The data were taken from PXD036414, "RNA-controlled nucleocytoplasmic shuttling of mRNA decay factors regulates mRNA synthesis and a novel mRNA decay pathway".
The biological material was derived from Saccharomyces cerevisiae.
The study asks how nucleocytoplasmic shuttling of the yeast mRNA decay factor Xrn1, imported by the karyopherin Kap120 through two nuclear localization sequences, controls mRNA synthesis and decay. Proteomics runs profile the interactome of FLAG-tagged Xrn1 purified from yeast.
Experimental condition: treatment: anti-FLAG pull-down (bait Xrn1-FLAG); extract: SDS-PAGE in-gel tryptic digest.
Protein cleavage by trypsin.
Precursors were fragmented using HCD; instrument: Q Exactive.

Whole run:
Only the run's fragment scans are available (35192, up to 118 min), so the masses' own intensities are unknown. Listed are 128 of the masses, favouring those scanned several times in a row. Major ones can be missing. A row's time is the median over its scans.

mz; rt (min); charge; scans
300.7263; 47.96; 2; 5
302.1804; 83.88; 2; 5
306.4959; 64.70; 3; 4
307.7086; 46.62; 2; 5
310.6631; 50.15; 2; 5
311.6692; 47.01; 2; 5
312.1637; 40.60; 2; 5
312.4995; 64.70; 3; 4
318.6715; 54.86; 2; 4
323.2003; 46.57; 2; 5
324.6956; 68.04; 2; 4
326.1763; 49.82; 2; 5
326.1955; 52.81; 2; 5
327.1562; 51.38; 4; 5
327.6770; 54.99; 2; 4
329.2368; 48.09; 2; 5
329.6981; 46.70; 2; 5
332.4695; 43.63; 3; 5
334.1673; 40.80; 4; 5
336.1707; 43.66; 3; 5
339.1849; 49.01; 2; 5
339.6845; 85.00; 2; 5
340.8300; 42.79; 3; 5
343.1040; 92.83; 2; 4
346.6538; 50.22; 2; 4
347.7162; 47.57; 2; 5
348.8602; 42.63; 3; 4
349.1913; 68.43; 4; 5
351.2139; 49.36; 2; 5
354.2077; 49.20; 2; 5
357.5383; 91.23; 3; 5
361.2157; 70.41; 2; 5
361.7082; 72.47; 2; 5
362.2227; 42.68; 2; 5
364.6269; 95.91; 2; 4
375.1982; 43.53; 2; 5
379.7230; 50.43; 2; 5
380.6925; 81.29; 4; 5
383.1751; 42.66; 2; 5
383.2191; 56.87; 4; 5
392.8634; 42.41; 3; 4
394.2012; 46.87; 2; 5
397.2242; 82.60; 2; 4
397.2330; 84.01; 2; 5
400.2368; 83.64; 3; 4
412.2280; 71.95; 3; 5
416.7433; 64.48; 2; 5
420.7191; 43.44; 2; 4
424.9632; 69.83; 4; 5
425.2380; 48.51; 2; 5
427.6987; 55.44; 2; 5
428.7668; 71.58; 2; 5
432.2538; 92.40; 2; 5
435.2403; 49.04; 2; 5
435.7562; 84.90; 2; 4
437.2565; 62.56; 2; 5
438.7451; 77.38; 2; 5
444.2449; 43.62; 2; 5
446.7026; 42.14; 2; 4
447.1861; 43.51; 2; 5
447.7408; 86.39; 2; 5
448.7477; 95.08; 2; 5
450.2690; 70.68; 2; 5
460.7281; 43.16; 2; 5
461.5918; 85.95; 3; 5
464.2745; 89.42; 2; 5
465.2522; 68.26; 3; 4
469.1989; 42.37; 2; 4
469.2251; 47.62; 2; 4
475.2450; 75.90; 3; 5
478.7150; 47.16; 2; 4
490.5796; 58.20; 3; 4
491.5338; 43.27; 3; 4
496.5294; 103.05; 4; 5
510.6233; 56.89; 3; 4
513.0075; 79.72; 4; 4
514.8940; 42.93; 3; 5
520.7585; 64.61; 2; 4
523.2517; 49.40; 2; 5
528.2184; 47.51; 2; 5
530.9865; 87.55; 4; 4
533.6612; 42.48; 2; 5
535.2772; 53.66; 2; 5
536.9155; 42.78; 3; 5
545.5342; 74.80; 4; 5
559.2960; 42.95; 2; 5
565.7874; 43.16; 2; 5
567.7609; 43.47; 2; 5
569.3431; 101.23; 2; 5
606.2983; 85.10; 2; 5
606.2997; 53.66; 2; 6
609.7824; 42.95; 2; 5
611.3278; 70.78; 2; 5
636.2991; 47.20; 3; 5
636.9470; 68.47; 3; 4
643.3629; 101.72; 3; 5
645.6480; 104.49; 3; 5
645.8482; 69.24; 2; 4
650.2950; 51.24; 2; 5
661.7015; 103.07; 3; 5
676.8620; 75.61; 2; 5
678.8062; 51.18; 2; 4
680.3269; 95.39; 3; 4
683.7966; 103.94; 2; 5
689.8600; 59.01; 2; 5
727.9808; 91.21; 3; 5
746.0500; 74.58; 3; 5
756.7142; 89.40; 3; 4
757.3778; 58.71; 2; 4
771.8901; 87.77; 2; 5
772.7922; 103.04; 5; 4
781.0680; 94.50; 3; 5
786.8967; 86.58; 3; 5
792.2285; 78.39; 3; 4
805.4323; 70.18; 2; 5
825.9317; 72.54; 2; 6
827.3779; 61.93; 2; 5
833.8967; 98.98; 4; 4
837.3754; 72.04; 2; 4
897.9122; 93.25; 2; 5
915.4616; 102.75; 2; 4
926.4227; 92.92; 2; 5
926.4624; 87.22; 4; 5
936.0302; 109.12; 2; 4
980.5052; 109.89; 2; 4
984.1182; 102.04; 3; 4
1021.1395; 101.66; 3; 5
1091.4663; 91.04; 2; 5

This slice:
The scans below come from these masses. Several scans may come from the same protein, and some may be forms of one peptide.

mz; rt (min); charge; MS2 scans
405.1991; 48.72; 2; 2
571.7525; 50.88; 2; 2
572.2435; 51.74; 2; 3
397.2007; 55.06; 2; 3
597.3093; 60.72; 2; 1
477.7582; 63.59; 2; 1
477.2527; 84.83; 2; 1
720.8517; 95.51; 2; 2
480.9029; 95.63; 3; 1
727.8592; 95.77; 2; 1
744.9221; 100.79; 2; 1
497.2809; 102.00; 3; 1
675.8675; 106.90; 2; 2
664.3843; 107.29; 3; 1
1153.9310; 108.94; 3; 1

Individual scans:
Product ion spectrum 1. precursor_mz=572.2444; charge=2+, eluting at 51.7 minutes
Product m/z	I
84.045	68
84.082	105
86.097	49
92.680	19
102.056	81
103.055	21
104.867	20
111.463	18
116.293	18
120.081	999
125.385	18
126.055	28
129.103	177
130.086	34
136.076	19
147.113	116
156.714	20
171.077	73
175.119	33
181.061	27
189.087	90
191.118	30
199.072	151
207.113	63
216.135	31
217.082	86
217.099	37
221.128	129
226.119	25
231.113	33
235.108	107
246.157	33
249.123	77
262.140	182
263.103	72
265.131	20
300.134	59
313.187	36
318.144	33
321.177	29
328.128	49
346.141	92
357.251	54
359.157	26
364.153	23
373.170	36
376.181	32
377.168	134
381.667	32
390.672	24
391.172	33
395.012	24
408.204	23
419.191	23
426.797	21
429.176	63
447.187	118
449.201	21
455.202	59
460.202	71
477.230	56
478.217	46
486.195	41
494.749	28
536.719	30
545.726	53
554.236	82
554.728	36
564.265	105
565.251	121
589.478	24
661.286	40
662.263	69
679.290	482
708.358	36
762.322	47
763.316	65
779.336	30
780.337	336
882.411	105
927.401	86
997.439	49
Peak identities:
mz,ion
147.113,y1 +K
262.140,y2 +D
377.168,y3 +N[Deamidated]
478.217,y4 +T
565.251,y5 +S
679.290,y6 +N
780.337,y7 +T
390.672,y7 2+
927.401,y8 +F
217.082,b2 +ES
364.153,b3 +F
129.103,y1-H2O
130.086,y1-NH3
359.157,y3-H2O
460.202,y4-H2O
661.286,y6-H2O
662.263,y6-NH3
762.322,y7-H2O
763.316,y7-NH3
381.667,y7-H2O 2+
455.202,y8-H2O 2+
199.072,b2-H2O
346.141,b3-H2O
447.187,b4-H2O
102.056,a1
189.087,a2
207.113,int. SF-CO
217.099,int. SF-H2O
221.128,int. FT-CO
231.113,int. FT-H2O
235.108,int. SF
249.123,int. FT
84.045,Imm-E-H2O
84.082,Imm-K-NH3
120.081,Imm-F
Possible peptides:
* ESFTNSTN[Deamidated]DK (85%)
* ESFTN[Deamidated]STNDK (10%)
The fragments leave the site open.
Protein: RNA polymerase-associated protein CTR9 (CTR9, P89105)

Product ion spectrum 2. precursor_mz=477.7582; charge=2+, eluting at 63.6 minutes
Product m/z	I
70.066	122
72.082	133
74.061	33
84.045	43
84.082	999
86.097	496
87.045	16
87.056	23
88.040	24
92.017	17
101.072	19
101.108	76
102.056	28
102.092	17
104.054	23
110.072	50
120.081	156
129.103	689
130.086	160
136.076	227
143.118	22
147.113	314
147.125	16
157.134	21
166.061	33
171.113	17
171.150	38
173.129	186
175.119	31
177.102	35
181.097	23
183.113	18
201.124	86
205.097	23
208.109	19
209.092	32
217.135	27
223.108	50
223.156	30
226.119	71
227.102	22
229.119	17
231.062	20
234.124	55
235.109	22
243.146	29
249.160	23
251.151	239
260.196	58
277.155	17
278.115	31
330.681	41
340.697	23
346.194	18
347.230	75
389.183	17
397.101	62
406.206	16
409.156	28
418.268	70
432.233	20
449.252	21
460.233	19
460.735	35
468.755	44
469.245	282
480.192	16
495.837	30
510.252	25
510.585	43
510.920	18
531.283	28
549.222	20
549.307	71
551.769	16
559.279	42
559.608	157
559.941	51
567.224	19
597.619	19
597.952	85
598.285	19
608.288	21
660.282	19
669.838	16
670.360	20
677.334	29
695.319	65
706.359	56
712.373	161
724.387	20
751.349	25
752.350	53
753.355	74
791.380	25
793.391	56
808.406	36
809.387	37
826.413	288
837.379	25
Peak identities:
mz,ion
147.113,y1 +K
260.196,y2 +L
347.230,y3 +S
418.268,y4 +A
549.307,y5 +M
712.373,y6 +Y
826.413,y7 +N
243.146,b2 +KN
406.206,b3 +Y
608.288,b5 +MA
695.319,b6 +S
808.406,b7 +L
129.103,y1-H2O
130.086,y1-NH3
201.124,y4-NH3 2+
809.387,y7-NH3
226.119,b2-NH3
389.183,b3-NH3
791.380,b7-NH3
101.108,a1
468.755,precursor-H2O 2+
469.245,precursor-NH3 2+
409.156,int. NYM
480.192,int. NYMA
84.082,Imm-K-NH3
86.097,Imm-L/I
87.056,Imm-N
104.054,Imm-M
136.076,Imm-Y
Possible peptides:
* KNYMASLK (99%)
Protein: RNA polymerase-associated protein CTR9 (CTR9, P89105)

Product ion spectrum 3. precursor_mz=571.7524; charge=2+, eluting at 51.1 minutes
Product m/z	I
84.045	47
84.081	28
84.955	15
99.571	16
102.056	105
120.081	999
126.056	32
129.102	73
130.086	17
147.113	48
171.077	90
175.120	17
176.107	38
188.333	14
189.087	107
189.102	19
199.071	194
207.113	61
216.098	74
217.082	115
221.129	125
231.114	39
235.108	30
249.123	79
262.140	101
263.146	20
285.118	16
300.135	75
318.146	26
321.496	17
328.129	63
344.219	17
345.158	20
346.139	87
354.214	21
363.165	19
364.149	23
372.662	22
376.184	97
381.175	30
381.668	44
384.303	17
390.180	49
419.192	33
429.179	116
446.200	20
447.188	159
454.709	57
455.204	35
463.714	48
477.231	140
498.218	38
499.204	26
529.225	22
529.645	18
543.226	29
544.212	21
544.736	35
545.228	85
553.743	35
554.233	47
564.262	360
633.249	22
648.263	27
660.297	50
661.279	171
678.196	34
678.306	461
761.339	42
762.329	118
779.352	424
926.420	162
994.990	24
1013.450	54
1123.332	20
Relative to scan 1, the neutral mass is about 0.98 Da lighter. The peaks in common include scan 1's b2, b3, y1 and y2. Moved by the same mass: that scan's y3 to 376.184, y4 to 477.231, y5 to 564.262, y6 to 678.306, y7 to 779.352.
Peak identities:
mz,ion
147.113,y1 +K
262.140,y2 +D
376.184,y3 +N
477.231,y4 +T
564.262,y5 +S
678.306,y6 +N
779.352,y7 +T
390.180,y7 2+
926.420,y8 +F
463.714,y8 2+
1013.450,y9 +S
217.082,b2 +ES
364.149,b3 +F
129.102,y1-H2O
130.086,y1-NH3
660.297,y6-H2O
661.279,y6-NH3
761.339,y7-H2O
762.329,y7-NH3
381.175,y7-H2O 2+
381.668,y7-NH3 2+
454.709,y8-H2O 2+
455.204,y8-NH3 2+
199.071,b2-H2O
346.139,b3-H2O
447.188,b4-H2O
648.263,b6-H2O
102.056,a1
189.087,a2
207.113,int. SF-CO
216.098,int. TN
221.129,int. FT-CO
231.114,int. FT-H2O
235.108,int. SF
249.123,int. FT
345.158,int. FTN-H2O
363.165,int. FTN
84.045,Imm-E-H2O
84.081,Imm-K-NH3
120.081,Imm-F
Possible peptides:
* ESFTNSTNDK (99%)
Protein: RNA polymerase-associated protein CTR9 (CTR9, P89105)

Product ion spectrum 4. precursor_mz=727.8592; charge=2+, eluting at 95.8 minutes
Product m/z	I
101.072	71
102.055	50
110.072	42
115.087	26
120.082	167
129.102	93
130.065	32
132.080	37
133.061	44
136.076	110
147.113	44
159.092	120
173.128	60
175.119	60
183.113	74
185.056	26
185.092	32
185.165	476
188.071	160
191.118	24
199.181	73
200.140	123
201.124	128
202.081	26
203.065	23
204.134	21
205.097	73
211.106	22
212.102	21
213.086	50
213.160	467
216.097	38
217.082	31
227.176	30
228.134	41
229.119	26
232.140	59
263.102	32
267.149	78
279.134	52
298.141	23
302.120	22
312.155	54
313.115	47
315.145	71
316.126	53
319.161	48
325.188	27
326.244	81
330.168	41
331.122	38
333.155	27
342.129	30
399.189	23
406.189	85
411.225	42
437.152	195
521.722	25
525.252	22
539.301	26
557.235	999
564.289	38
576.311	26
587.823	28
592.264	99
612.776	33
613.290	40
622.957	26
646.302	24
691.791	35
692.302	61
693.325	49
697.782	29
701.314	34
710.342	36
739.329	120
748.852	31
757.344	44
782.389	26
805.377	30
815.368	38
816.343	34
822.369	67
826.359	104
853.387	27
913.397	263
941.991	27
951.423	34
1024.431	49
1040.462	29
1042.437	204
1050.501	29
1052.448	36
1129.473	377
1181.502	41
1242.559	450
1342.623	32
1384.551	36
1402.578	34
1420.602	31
Peak identities:
mz,ion
175.119,y1 +R
232.140,y2 +G
406.189,y3 +C[Propionamide]
592.264,y4 +W
739.329,y5 +F
826.359,y6 +S
913.397,y7 +S
1042.437,y8 +E
521.722,y8 2+
1129.473,y9 +S
1242.559,y10 +L
213.160,b2 +IV
326.244,b3 +L
1024.431,y8-H2O
612.776,y10-H2O 2+
185.165,a2
173.128,int. LS-CO
183.113,int. LS-H2O
201.124,int. LS
217.082,int. SE
312.155,int. LSE-H2O
330.168,int. LSE
102.055,Imm-E
120.082,Imm-F
159.092,Imm-W
Possible peptides:
* IVLSESSFWC[Propionamide]GR (90%)
Protein: RNA polymerase-associated protein CTR9 (CTR9, P89105)

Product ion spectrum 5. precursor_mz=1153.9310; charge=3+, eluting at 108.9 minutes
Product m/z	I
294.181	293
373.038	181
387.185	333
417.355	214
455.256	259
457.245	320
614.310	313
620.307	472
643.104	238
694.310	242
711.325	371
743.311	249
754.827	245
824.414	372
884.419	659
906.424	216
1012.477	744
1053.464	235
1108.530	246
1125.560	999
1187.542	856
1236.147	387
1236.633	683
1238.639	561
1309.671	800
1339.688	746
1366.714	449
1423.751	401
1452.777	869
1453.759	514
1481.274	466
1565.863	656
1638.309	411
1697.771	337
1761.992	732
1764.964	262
Peak identities:
mz,ion
294.181,y2 +FK
457.245,y3 +Y
620.307,y4 +Y
884.419,y6 +TY
1012.477,y7 +Q
1125.560,y8 +L
1238.639,y9 +L
1339.688,y10 +T
1452.777,y11 +L
1565.863,y12 +L
1761.992,y14 +PV
1236.147,y20 2+
1309.671,y21 2+ +F
387.185,b4
614.310,b6 +LN
1697.771,b15
1108.530,y8-NH3
711.325,b7-NH3
824.414,b8-NH3
1187.542,b11-NH3
Possible peptides:
* ALSDLNNIFSENQHNPVLLTLLQTYYYFK isolated at M+1 (95%)
Protein: RNA polymerase-associated protein CTR9 (CTR9, P89105)

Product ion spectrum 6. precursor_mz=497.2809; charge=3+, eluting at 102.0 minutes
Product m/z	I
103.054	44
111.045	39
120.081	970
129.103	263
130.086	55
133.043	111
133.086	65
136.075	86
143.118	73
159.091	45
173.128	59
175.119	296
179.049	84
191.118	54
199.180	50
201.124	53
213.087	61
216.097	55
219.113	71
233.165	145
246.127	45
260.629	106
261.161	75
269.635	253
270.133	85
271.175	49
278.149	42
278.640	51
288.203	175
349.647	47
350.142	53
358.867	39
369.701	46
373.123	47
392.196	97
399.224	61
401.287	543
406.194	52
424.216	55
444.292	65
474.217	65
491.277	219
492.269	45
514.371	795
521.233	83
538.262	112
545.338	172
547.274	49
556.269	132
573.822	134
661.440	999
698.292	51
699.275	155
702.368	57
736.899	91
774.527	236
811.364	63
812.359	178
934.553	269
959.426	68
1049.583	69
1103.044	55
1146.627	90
Peak identities:
mz,ion
175.119,y1 +R
288.203,y2 +L
401.287,y3 +L
514.371,y4 +L
661.440,y5 +F
774.527,y6 +L
934.553,y7 +C[Carbamidomethyl]
1049.583,y8 +N[Deamidated]
1146.627,y9 +P
573.822,y9 2+
216.097,b2 +QS
556.269,b5 +KPN[Deamidated]
278.640,b5 2+
271.175,y2-NH3
424.216,b4-NH3
538.262,b5-H2O
269.635,b5-H2O 2+
698.292,b6-H2O
699.275,b6-NH3
349.647,b6-H2O 2+
350.142,b6-NH3 2+
812.359,b7-NH3
406.194,b7-H2O 2+
959.426,b8-NH3
491.277,precursor-H2O 3+
213.087,int. PN[Deamidated]
233.165,int. LF-CO
261.161,int. LF
120.081,Imm-F
133.043,Imm-C(cam)
Possible peptides:
* QSKPN[Deamidated]C[Carbamidomethyl]LFLLLR (99%)
Protein: RNA polymerase-associated protein CTR9 (CTR9, P89105)

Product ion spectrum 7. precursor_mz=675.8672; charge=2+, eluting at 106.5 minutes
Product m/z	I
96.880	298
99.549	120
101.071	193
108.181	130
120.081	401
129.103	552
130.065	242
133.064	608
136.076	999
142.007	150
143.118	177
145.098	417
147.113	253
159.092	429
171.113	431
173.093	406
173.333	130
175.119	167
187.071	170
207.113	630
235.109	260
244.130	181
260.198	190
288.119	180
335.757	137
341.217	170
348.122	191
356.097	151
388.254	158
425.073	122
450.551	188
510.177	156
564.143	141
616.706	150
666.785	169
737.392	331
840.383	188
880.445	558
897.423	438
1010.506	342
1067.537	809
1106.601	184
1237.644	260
Peak identities:
mz,ion
147.113,y1 +K
260.198,y2 +L
388.254,y3 +Q
737.392,y5 +FW[Oxidation]
897.423,y6 +C[Carbamidomethyl]
1010.506,y7 +L
1067.537,y8 +G
1237.644,y10 +GI
171.113,b2 +IG
341.217,b4 +IG
129.103,y1-H2O
143.118,a2
510.177,int. C[Carbamidomethyl]FW[Oxidation]
101.071,Imm-Q
120.081,Imm-F
159.092,Imm-W
Possible peptides:
* IGIGLC[Carbamidomethyl]FW[Oxidation]QLK (75%)
Protein: RNA polymerase-associated protein CTR9 (CTR9, P89105), if the peptide is right

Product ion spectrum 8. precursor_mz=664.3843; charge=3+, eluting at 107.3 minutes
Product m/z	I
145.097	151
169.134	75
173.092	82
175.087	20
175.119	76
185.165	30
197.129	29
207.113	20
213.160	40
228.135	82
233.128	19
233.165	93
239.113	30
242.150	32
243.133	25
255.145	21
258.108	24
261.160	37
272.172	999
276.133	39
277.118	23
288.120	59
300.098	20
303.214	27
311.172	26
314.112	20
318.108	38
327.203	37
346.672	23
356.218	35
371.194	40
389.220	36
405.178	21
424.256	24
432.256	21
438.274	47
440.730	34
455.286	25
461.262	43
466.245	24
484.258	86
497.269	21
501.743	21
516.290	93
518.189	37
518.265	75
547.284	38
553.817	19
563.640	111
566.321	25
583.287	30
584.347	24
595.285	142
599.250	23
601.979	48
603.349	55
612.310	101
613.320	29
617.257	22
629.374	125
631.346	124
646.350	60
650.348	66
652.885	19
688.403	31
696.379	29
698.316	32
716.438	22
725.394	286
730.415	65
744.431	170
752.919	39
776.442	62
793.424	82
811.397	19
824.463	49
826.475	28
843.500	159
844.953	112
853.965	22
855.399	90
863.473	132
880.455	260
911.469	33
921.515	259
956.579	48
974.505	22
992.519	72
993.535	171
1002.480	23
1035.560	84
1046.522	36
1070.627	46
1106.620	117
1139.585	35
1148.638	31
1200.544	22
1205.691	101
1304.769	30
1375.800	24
Peak identities:
mz,ion
175.119,y1 +R
272.172,y2 +P
612.310,y5 +QPD
725.394,y6 +L
824.463,y7 +V
921.515,y8 +P
461.262,y8 2+
1035.560,y9 +N
1148.638,y10 +I
261.160,b2 +IF
389.220,b3 +Q
518.265,b4 +E
631.346,b5 +L
744.431,b6 +L
843.500,b7 +V
956.579,b8 +I
1070.627,b9 +N
255.145,y2-NH3
466.245,y4-H2O
595.285,y5-NH3
826.475,b7-NH3
233.165,a2
603.349,a5
716.438,a6
169.134,int. PV-CO
185.165,int. LV-CO
197.129,int. PV
213.160,int. LV
228.135,int. IN
242.150,int. LQ
243.133,int. EL
258.108,int. QE
276.133,int. FQ
311.172,int. NPV
327.203,int. VIN
356.218,int. ELL
371.194,int. QEL
405.178,int. FQE
424.256,int. VINP
438.274,int. PVLQ
455.286,int. ELLV
650.348,int. PVLQPD
Possible peptides:
* IFQELLVINPVLQPDPR (99%)
Protein: RNA polymerase-associated protein CTR9 (CTR9, P89105)
Likely interfering peptide: THNLEPYFESFINNLR (3+, m/z 665.33): b2 239.113, y4 516.290, y5 629.374, y6 776.442, b7 855.399, y7 863.473, y8 992.519, y9 1139.585

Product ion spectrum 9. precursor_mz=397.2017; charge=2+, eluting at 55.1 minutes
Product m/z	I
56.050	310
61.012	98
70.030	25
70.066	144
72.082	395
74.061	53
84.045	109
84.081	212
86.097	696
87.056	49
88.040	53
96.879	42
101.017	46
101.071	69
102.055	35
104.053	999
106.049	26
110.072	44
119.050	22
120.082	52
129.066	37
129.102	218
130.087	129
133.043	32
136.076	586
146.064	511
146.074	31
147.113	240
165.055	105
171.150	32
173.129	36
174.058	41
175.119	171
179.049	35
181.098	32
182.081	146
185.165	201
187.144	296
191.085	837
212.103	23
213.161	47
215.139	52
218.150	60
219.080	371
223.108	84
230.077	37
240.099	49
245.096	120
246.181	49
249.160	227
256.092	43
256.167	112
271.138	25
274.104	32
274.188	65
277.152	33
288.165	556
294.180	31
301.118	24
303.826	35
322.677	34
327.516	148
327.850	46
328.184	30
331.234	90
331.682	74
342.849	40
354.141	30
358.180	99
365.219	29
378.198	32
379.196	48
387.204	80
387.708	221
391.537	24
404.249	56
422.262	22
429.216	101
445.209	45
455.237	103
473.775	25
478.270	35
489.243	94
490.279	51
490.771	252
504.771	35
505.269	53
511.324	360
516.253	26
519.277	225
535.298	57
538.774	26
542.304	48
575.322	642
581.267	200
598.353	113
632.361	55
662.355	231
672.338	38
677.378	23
Peak identities:
mz,ion
147.113,y1 +K
218.150,y2 +A
331.234,y3 +I
478.270,y4 +M[Oxidation]
575.322,y5 +P
288.165,y5 2+
662.355,y6 +S
331.682,y6 2+
219.080,b2 +MS
129.102,y1-H2O
130.087,y1-NH3
511.324,y5-CH4SO
256.167,y5-CH4SO 2+
598.353,y6-CH4SO
322.677,y6-H2O 2+
191.085,a2
358.180,int. PM[Oxidation]I
429.216,int. PM[Oxidation]IA
445.209,int. SPM[Oxidation]I
70.066,Imm-P
84.081,Imm-K-NH3
86.097,Imm-L/I
104.053,Imm-M
Possible peptides:
* MSPM[Oxidation]IAK (99%)
Protein: RNA polymerase-associated protein CTR9 (CTR9, P89105)

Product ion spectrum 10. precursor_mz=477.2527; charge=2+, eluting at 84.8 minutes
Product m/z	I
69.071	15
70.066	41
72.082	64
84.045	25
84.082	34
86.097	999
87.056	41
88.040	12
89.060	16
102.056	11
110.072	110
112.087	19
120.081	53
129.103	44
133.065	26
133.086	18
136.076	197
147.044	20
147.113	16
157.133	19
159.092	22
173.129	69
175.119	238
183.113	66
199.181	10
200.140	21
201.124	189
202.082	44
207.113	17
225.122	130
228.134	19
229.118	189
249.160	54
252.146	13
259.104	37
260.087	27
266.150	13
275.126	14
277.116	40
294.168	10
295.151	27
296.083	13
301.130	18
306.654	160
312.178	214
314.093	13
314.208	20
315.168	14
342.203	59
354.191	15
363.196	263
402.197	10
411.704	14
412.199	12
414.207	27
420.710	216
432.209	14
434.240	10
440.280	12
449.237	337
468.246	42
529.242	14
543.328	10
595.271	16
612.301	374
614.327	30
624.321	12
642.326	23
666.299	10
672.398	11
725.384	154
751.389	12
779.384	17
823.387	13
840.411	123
Peak identities:
mz,ion
175.119,y1 +R
312.178,y2 +H
449.237,y3 +H
612.301,y4 +Y
306.654,y4 2+
725.384,y5 +I
363.196,y5 2+
840.411,y6 +D
420.710,y6 2+
229.118,b2 +LD
342.203,b3 +I
642.326,b5 +YH
779.384,b6 +H
294.168,y2-H2O
295.151,y2-NH3
432.209,y3-NH3
595.271,y4-NH3
823.387,y6-NH3
411.704,y6-H2O 2+
412.199,y6-NH3 2+
201.124,a2
314.208,a3
614.327,a5
751.389,a6
468.246,precursor-H2O 2+
275.126,int. HH
301.130,int. YH
529.242,int. DIYH
86.097,Imm-L/I
88.040,Imm-D
110.072,Imm-H
112.087,Imm-R-NH3
136.076,Imm-Y
Possible peptides:
* LDIYHHR (99%)
Protein: RNA polymerase-associated protein CTR9 (CTR9, P89105)

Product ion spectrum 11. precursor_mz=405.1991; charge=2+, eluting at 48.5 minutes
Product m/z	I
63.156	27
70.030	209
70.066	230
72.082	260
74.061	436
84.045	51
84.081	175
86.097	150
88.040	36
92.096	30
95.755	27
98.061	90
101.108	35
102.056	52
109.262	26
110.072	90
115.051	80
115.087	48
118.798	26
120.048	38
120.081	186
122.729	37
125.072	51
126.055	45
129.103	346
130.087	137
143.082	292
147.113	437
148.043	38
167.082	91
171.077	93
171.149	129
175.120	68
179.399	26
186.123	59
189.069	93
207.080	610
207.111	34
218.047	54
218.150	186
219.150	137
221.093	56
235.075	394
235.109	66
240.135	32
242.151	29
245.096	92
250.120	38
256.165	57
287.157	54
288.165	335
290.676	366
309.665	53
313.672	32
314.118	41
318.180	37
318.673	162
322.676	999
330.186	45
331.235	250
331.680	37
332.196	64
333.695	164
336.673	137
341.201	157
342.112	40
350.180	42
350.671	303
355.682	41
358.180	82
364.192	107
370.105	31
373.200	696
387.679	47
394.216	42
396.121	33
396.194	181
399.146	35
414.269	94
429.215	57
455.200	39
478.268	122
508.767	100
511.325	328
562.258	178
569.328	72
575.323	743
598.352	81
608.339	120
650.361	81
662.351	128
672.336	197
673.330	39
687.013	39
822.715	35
Compared with scan 9, the neutral mass is about 15.99 Da heavier. The peaks in common include scan 9's y1, y2, y3, y4, y5, y5 2+, y6 and y6 2+. Shifted by that mass: scan 9's b2 to 235.075.
Peak identities:
mz,ion
147.113,y1 +K
218.150,y2 +A
331.235,y3 +I
478.268,y4 +M[Oxidation]
575.323,y5 +P
288.165,y5 2+
662.351,y6 +S
331.680,y6 2+
235.075,b2 +M[Oxidation]S
129.103,y1-H2O
130.087,y1-NH3
414.269,y4-CH4SO
511.325,y5-CH4SO
256.165,y5-CH4SO 2+
598.352,y6-CH4SO
322.676,y6-H2O 2+
171.077,b2-CH4SO
314.118,b3-H2O
120.048,a1
207.080,a2
373.200,precursor-CH4SO 2+
396.194,precursor-H2O 2+
358.180,int. PM[Oxidation]I
429.215,int. PM[Oxidation]IA
70.066,Imm-P
84.081,Imm-K-NH3
86.097,Imm-L/I
101.108,Imm-K
Possible peptides:
* M[Oxidation]SPM[Oxidation]IAK (99%)
Protein: RNA polymerase-associated protein CTR9 (CTR9, P89105)

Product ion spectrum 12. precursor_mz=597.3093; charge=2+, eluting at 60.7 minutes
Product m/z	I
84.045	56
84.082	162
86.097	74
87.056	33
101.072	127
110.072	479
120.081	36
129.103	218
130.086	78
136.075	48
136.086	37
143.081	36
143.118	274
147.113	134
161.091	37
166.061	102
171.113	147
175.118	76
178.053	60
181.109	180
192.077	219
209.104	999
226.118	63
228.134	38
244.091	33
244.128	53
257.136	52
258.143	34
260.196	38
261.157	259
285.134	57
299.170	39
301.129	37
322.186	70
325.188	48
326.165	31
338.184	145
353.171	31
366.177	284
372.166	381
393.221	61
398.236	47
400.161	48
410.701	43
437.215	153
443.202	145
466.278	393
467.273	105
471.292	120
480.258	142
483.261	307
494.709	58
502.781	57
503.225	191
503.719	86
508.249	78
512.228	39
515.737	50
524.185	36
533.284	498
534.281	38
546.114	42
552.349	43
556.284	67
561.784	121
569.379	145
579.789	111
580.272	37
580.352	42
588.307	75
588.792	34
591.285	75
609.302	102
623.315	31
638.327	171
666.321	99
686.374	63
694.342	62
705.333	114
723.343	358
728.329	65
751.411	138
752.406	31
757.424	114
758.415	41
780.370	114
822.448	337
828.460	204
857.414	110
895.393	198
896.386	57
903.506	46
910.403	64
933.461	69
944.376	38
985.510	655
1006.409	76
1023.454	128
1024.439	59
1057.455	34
Peak identities:
mz,ion
147.113,y1 +K
466.278,y3 +YR
638.327,y5 +GD
751.411,y6 +L
822.448,y7 +A
985.510,y8 +Y
561.784,y9 2+ +H
209.104,b2 +AH
372.166,b3 +Y
443.202,b4 +A
556.284,b5 +L
728.329,b7 +GD
129.103,y1-H2O
130.086,y1-NH3
515.737,b9-NH3 2+
181.109,a2
588.307,precursor-H2O 2+
588.792,precursor-NH3 2+
84.082,Imm-K-NH3
86.097,Imm-L/I
110.072,Imm-H
136.075,Imm-Y
Possible peptides:
* AHYALGDYRK (99%)
Protein: RNA polymerase-associated protein CTR9 (CTR9, P89105)

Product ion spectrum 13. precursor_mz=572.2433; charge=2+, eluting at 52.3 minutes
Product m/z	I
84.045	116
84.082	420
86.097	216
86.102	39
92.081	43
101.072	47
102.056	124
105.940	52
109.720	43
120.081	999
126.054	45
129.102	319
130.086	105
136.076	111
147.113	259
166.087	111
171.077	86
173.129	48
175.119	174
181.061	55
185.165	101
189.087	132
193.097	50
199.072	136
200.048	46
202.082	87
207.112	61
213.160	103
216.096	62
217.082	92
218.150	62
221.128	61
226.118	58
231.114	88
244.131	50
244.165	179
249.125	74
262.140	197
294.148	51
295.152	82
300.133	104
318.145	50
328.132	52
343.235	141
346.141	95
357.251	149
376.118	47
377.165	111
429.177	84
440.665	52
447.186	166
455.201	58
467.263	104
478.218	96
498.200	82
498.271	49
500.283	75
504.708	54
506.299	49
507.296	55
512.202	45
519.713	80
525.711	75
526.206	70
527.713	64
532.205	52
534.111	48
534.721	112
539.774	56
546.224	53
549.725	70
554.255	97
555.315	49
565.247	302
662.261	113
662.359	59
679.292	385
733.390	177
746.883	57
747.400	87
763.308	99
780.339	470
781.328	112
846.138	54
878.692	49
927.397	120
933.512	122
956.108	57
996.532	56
Same precursor as scan 1. Shared peaks include that scan's y1, y2, y3, y4, y5, y6, y7 and y8.
Peak identities:
mz,ion
147.113,y1 +K
262.140,y2 +D
377.165,y3 +N[Deamidated]
478.218,y4 +T
565.247,y5 +S
679.292,y6 +N
780.339,y7 +T
927.397,y8 +F
217.082,b2 +ES
129.102,y1-H2O
130.086,y1-NH3
244.131,y2-H2O
662.261,y6-NH3
763.308,y7-NH3
455.201,y8-H2O 2+
199.072,b2-H2O
346.141,b3-H2O
447.186,b4-H2O
102.056,a1
189.087,a2
202.082,int. NS
216.096,int. TN
221.128,int. FT-CO
231.114,int. FT-H2O
249.125,int. FT
84.045,Imm-E-H2O
84.082,Imm-K-NH3
120.081,Imm-F
Possible peptides:
* ESFTNSTN[Deamidated]DK (99%)
Protein: RNA polymerase-associated protein CTR9 (CTR9, P89105)

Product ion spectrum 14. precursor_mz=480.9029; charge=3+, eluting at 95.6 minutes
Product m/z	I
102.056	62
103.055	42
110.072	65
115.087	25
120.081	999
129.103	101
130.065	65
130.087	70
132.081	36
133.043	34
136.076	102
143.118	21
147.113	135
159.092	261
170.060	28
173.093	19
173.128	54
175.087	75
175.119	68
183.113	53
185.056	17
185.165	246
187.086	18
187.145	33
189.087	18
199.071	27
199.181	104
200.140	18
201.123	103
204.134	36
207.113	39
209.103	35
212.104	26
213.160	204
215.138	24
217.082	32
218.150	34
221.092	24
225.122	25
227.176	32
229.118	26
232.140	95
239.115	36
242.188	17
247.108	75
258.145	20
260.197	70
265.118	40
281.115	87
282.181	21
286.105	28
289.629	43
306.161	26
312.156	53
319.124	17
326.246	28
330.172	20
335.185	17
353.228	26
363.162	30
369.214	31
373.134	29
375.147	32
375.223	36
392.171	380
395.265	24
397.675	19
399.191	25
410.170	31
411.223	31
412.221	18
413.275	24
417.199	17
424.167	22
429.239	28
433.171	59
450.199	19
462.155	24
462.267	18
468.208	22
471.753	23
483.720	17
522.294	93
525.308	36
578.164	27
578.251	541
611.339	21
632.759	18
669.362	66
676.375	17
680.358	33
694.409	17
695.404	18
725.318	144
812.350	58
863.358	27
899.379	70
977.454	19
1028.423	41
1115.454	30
Relative to scan 4, the neutral mass is about 14.02 Da lighter. The peaks in common include scan 4's b2, b3, y1 and y2. Shifted by that mass: scan 4's y3 to 392.171, y4 to 578.251, y5 to 725.318, y6 to 812.350, y7 to 899.379.
Peak identities:
mz,ion
175.119,y1 +R
232.140,y2 +G
392.171,y3 +C[Carbamidomethyl]
578.251,y4 +W
289.629,y4 2+
725.318,y5 +F
363.162,y5 2+
812.350,y6 +S
899.379,y7 +S
450.199,y7 2+
1028.423,y8 +E
1115.454,y9 +S
213.160,b2 +IV
326.246,b3 +L
413.275,b4 +S
375.147,y3-NH3
281.115,y4-NH3 2+
397.675,y6-H2O 2+
395.265,b4-H2O
611.339,b6-H2O
185.165,a2
173.128,int. LS-CO
183.113,int. LS-H2O
189.087,int. SE-CO
199.071,int. SE-H2O
201.123,int. LS
217.082,int. SE
417.199,int. LSES
102.056,Imm-E
120.081,Imm-F
133.043,Imm-C(cam)
159.092,Imm-W
Possible peptides:
* IVLSESSFWC[Carbamidomethyl]GR (99%)
Protein: RNA polymerase-associated protein CTR9 (CTR9, P89105)

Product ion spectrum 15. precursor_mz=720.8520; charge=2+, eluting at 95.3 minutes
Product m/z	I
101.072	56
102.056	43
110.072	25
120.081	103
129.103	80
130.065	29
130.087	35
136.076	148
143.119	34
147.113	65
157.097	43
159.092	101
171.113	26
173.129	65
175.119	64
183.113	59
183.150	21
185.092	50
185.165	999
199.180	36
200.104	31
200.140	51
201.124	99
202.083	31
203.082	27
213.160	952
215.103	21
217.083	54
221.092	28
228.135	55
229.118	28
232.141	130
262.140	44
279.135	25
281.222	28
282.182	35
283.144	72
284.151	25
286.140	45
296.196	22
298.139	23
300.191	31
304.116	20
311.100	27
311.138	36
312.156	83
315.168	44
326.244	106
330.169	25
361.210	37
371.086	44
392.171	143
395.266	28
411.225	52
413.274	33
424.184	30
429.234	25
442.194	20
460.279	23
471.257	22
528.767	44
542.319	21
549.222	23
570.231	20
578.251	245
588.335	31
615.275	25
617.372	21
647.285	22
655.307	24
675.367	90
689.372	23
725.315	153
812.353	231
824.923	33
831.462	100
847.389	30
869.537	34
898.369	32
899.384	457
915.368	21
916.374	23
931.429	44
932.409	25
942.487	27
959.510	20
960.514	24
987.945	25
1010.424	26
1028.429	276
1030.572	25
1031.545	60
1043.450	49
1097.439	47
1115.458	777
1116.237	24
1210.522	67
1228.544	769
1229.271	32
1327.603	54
Same neutral mass as scan 14, at another charge and at about the same time. The peaks in common include that scan's y2, y3, y4, y5, y6, y7, y8 and y9.
Peak identities:
mz,ion
175.119,y1 +R
232.141,y2 +G
392.171,y3 +C[Carbamidomethyl]
578.251,y4 +W
725.315,y5 +F
812.353,y6 +S
899.384,y7 +S
1028.429,y8 +E
1115.458,y9 +S
1228.544,y10 +L
1327.603,y11 +V
213.160,b2 +IV
326.244,b3 +L
413.274,b4 +S
542.319,b5 +E
1010.424,y8-H2O
1097.439,y9-H2O
549.222,y9-H2O 2+
1210.522,y10-H2O
655.307,y11-H2O 2+
395.266,b4-H2O
185.165,a2
173.129,int. LS-CO
183.113,int. LS-H2O
201.124,int. LS
217.083,int. SE
282.182,int. VLS-H2O
300.191,int. VLS
304.116,int. SES
312.156,int. LSE-H2O
330.169,int. LSE
429.234,int. VLSE
102.056,Imm-E
120.081,Imm-F
159.092,Imm-W
Possible peptides:
* IVLSESSFWC[Carbamidomethyl]GR (99%)
Protein: RNA polymerase-associated protein CTR9 (CTR9, P89105)
Likely interfering peptide: YFSESDSVLVAQGVSGAVVDK (3+, m/z 719.70): y1 147.113, y2 262.140, b2 311.138, y3 361.210, y4 460.279, y6 588.335, y7 675.367, y9 831.462, b8 915.368, y10 959.510

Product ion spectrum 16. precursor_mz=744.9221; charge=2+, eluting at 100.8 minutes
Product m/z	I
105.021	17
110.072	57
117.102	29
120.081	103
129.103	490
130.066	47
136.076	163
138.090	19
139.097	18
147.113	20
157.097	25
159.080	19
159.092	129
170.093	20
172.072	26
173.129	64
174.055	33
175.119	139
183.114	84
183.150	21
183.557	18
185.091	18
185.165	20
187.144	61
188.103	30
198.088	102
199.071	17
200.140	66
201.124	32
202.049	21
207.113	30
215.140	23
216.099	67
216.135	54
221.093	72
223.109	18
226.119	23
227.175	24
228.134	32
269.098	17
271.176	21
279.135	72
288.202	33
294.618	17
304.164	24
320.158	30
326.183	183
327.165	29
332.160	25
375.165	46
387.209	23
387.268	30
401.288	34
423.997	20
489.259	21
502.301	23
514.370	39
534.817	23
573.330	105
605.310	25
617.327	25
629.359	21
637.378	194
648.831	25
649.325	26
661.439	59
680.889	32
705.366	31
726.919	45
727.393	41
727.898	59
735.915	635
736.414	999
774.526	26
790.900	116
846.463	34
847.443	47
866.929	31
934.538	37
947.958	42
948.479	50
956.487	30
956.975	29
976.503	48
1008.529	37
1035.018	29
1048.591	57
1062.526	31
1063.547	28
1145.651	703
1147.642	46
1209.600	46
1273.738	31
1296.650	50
Against scan 6, the neutral mass is about 0.99 Da lighter. Recurring here: that scan's b2, y1, y2, y3, y4, y5, y6 and y7. Moved by the same mass, divided by the ion's charge: scan 6's y8 to 1048.591, y9 to 1145.651, y9 2+ to 573.330.
Peak identities:
mz,ion
175.119,y1 +R
288.202,y2 +L
401.288,y3 +L
514.370,y4 +L
661.439,y5 +F
774.526,y6 +L
934.538,y7 +C[Carbamidomethyl]
1048.591,y8 +N
1145.651,y9 +P
573.330,y9 2+
1273.738,y10 +K
637.378,y10 2+
680.889,y11 2+ +S
216.099,b2 +QS
271.176,y2-NH3
198.088,b2-H2O
199.071,b2-NH3
326.183,b3-H2O
327.165,b3-NH3
188.103,a2
735.915,precursor-H2O 2+
736.414,precursor-NH3 2+
216.135,int. SK
227.175,int. LL
120.081,Imm-F
Possible peptides:
* QSKPNC[Carbamidomethyl]LFLLLR (99%)
Protein: RNA polymerase-associated protein CTR9 (CTR9, P89105)

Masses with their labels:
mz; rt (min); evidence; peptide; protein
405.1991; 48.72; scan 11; M[Oxidation]SPM[Oxidation]IAK; CTR9
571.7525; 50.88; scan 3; ESFTNSTNDK; CTR9
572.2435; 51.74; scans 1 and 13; ESFTNSTN[Deamidated]DK; CTR9
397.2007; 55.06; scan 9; MSPM[Oxidation]IAK; CTR9
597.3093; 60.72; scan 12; AHYALGDYRK; CTR9
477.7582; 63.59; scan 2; KNYMASLK; CTR9
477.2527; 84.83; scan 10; LDIYHHR; CTR9
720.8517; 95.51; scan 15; IVLSESSFWC[Carbamidomethyl]GR; CTR9
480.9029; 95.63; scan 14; IVLSESSFWC[Carbamidomethyl]GR; CTR9
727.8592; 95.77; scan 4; IVLSESSFWC[Propionamide]GR; CTR9
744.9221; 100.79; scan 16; QSKPNC[Carbamidomethyl]LFLLLR; CTR9
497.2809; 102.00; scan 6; QSKPN[Deamidated]C[Carbamidomethyl]LFLLLR; CTR9
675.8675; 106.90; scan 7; IGIGLC[Carbamidomethyl]FW[Oxidation]QLK (uncertain); CTR9, if the peptide is right
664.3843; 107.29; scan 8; IFQELLVINPVLQPDPR; CTR9
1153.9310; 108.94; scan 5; ALSDLNNIFSENQHNPVLLTLLQTYYYFK isolated at M+1; CTR9

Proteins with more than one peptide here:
- Scans 1, 2, 3, 4, 5, 6, 8, 9, 10, 11, 12, 13, 14, 15 and 16: 9 peptides of RNA polymerase-associated protein CTR9 (CTR9, P89105). These scans cover residues 178-189, 197-221, 265-274, 283-311, 318-324 and 328-356 of its 1077 residues. Scan 7 may belong here too.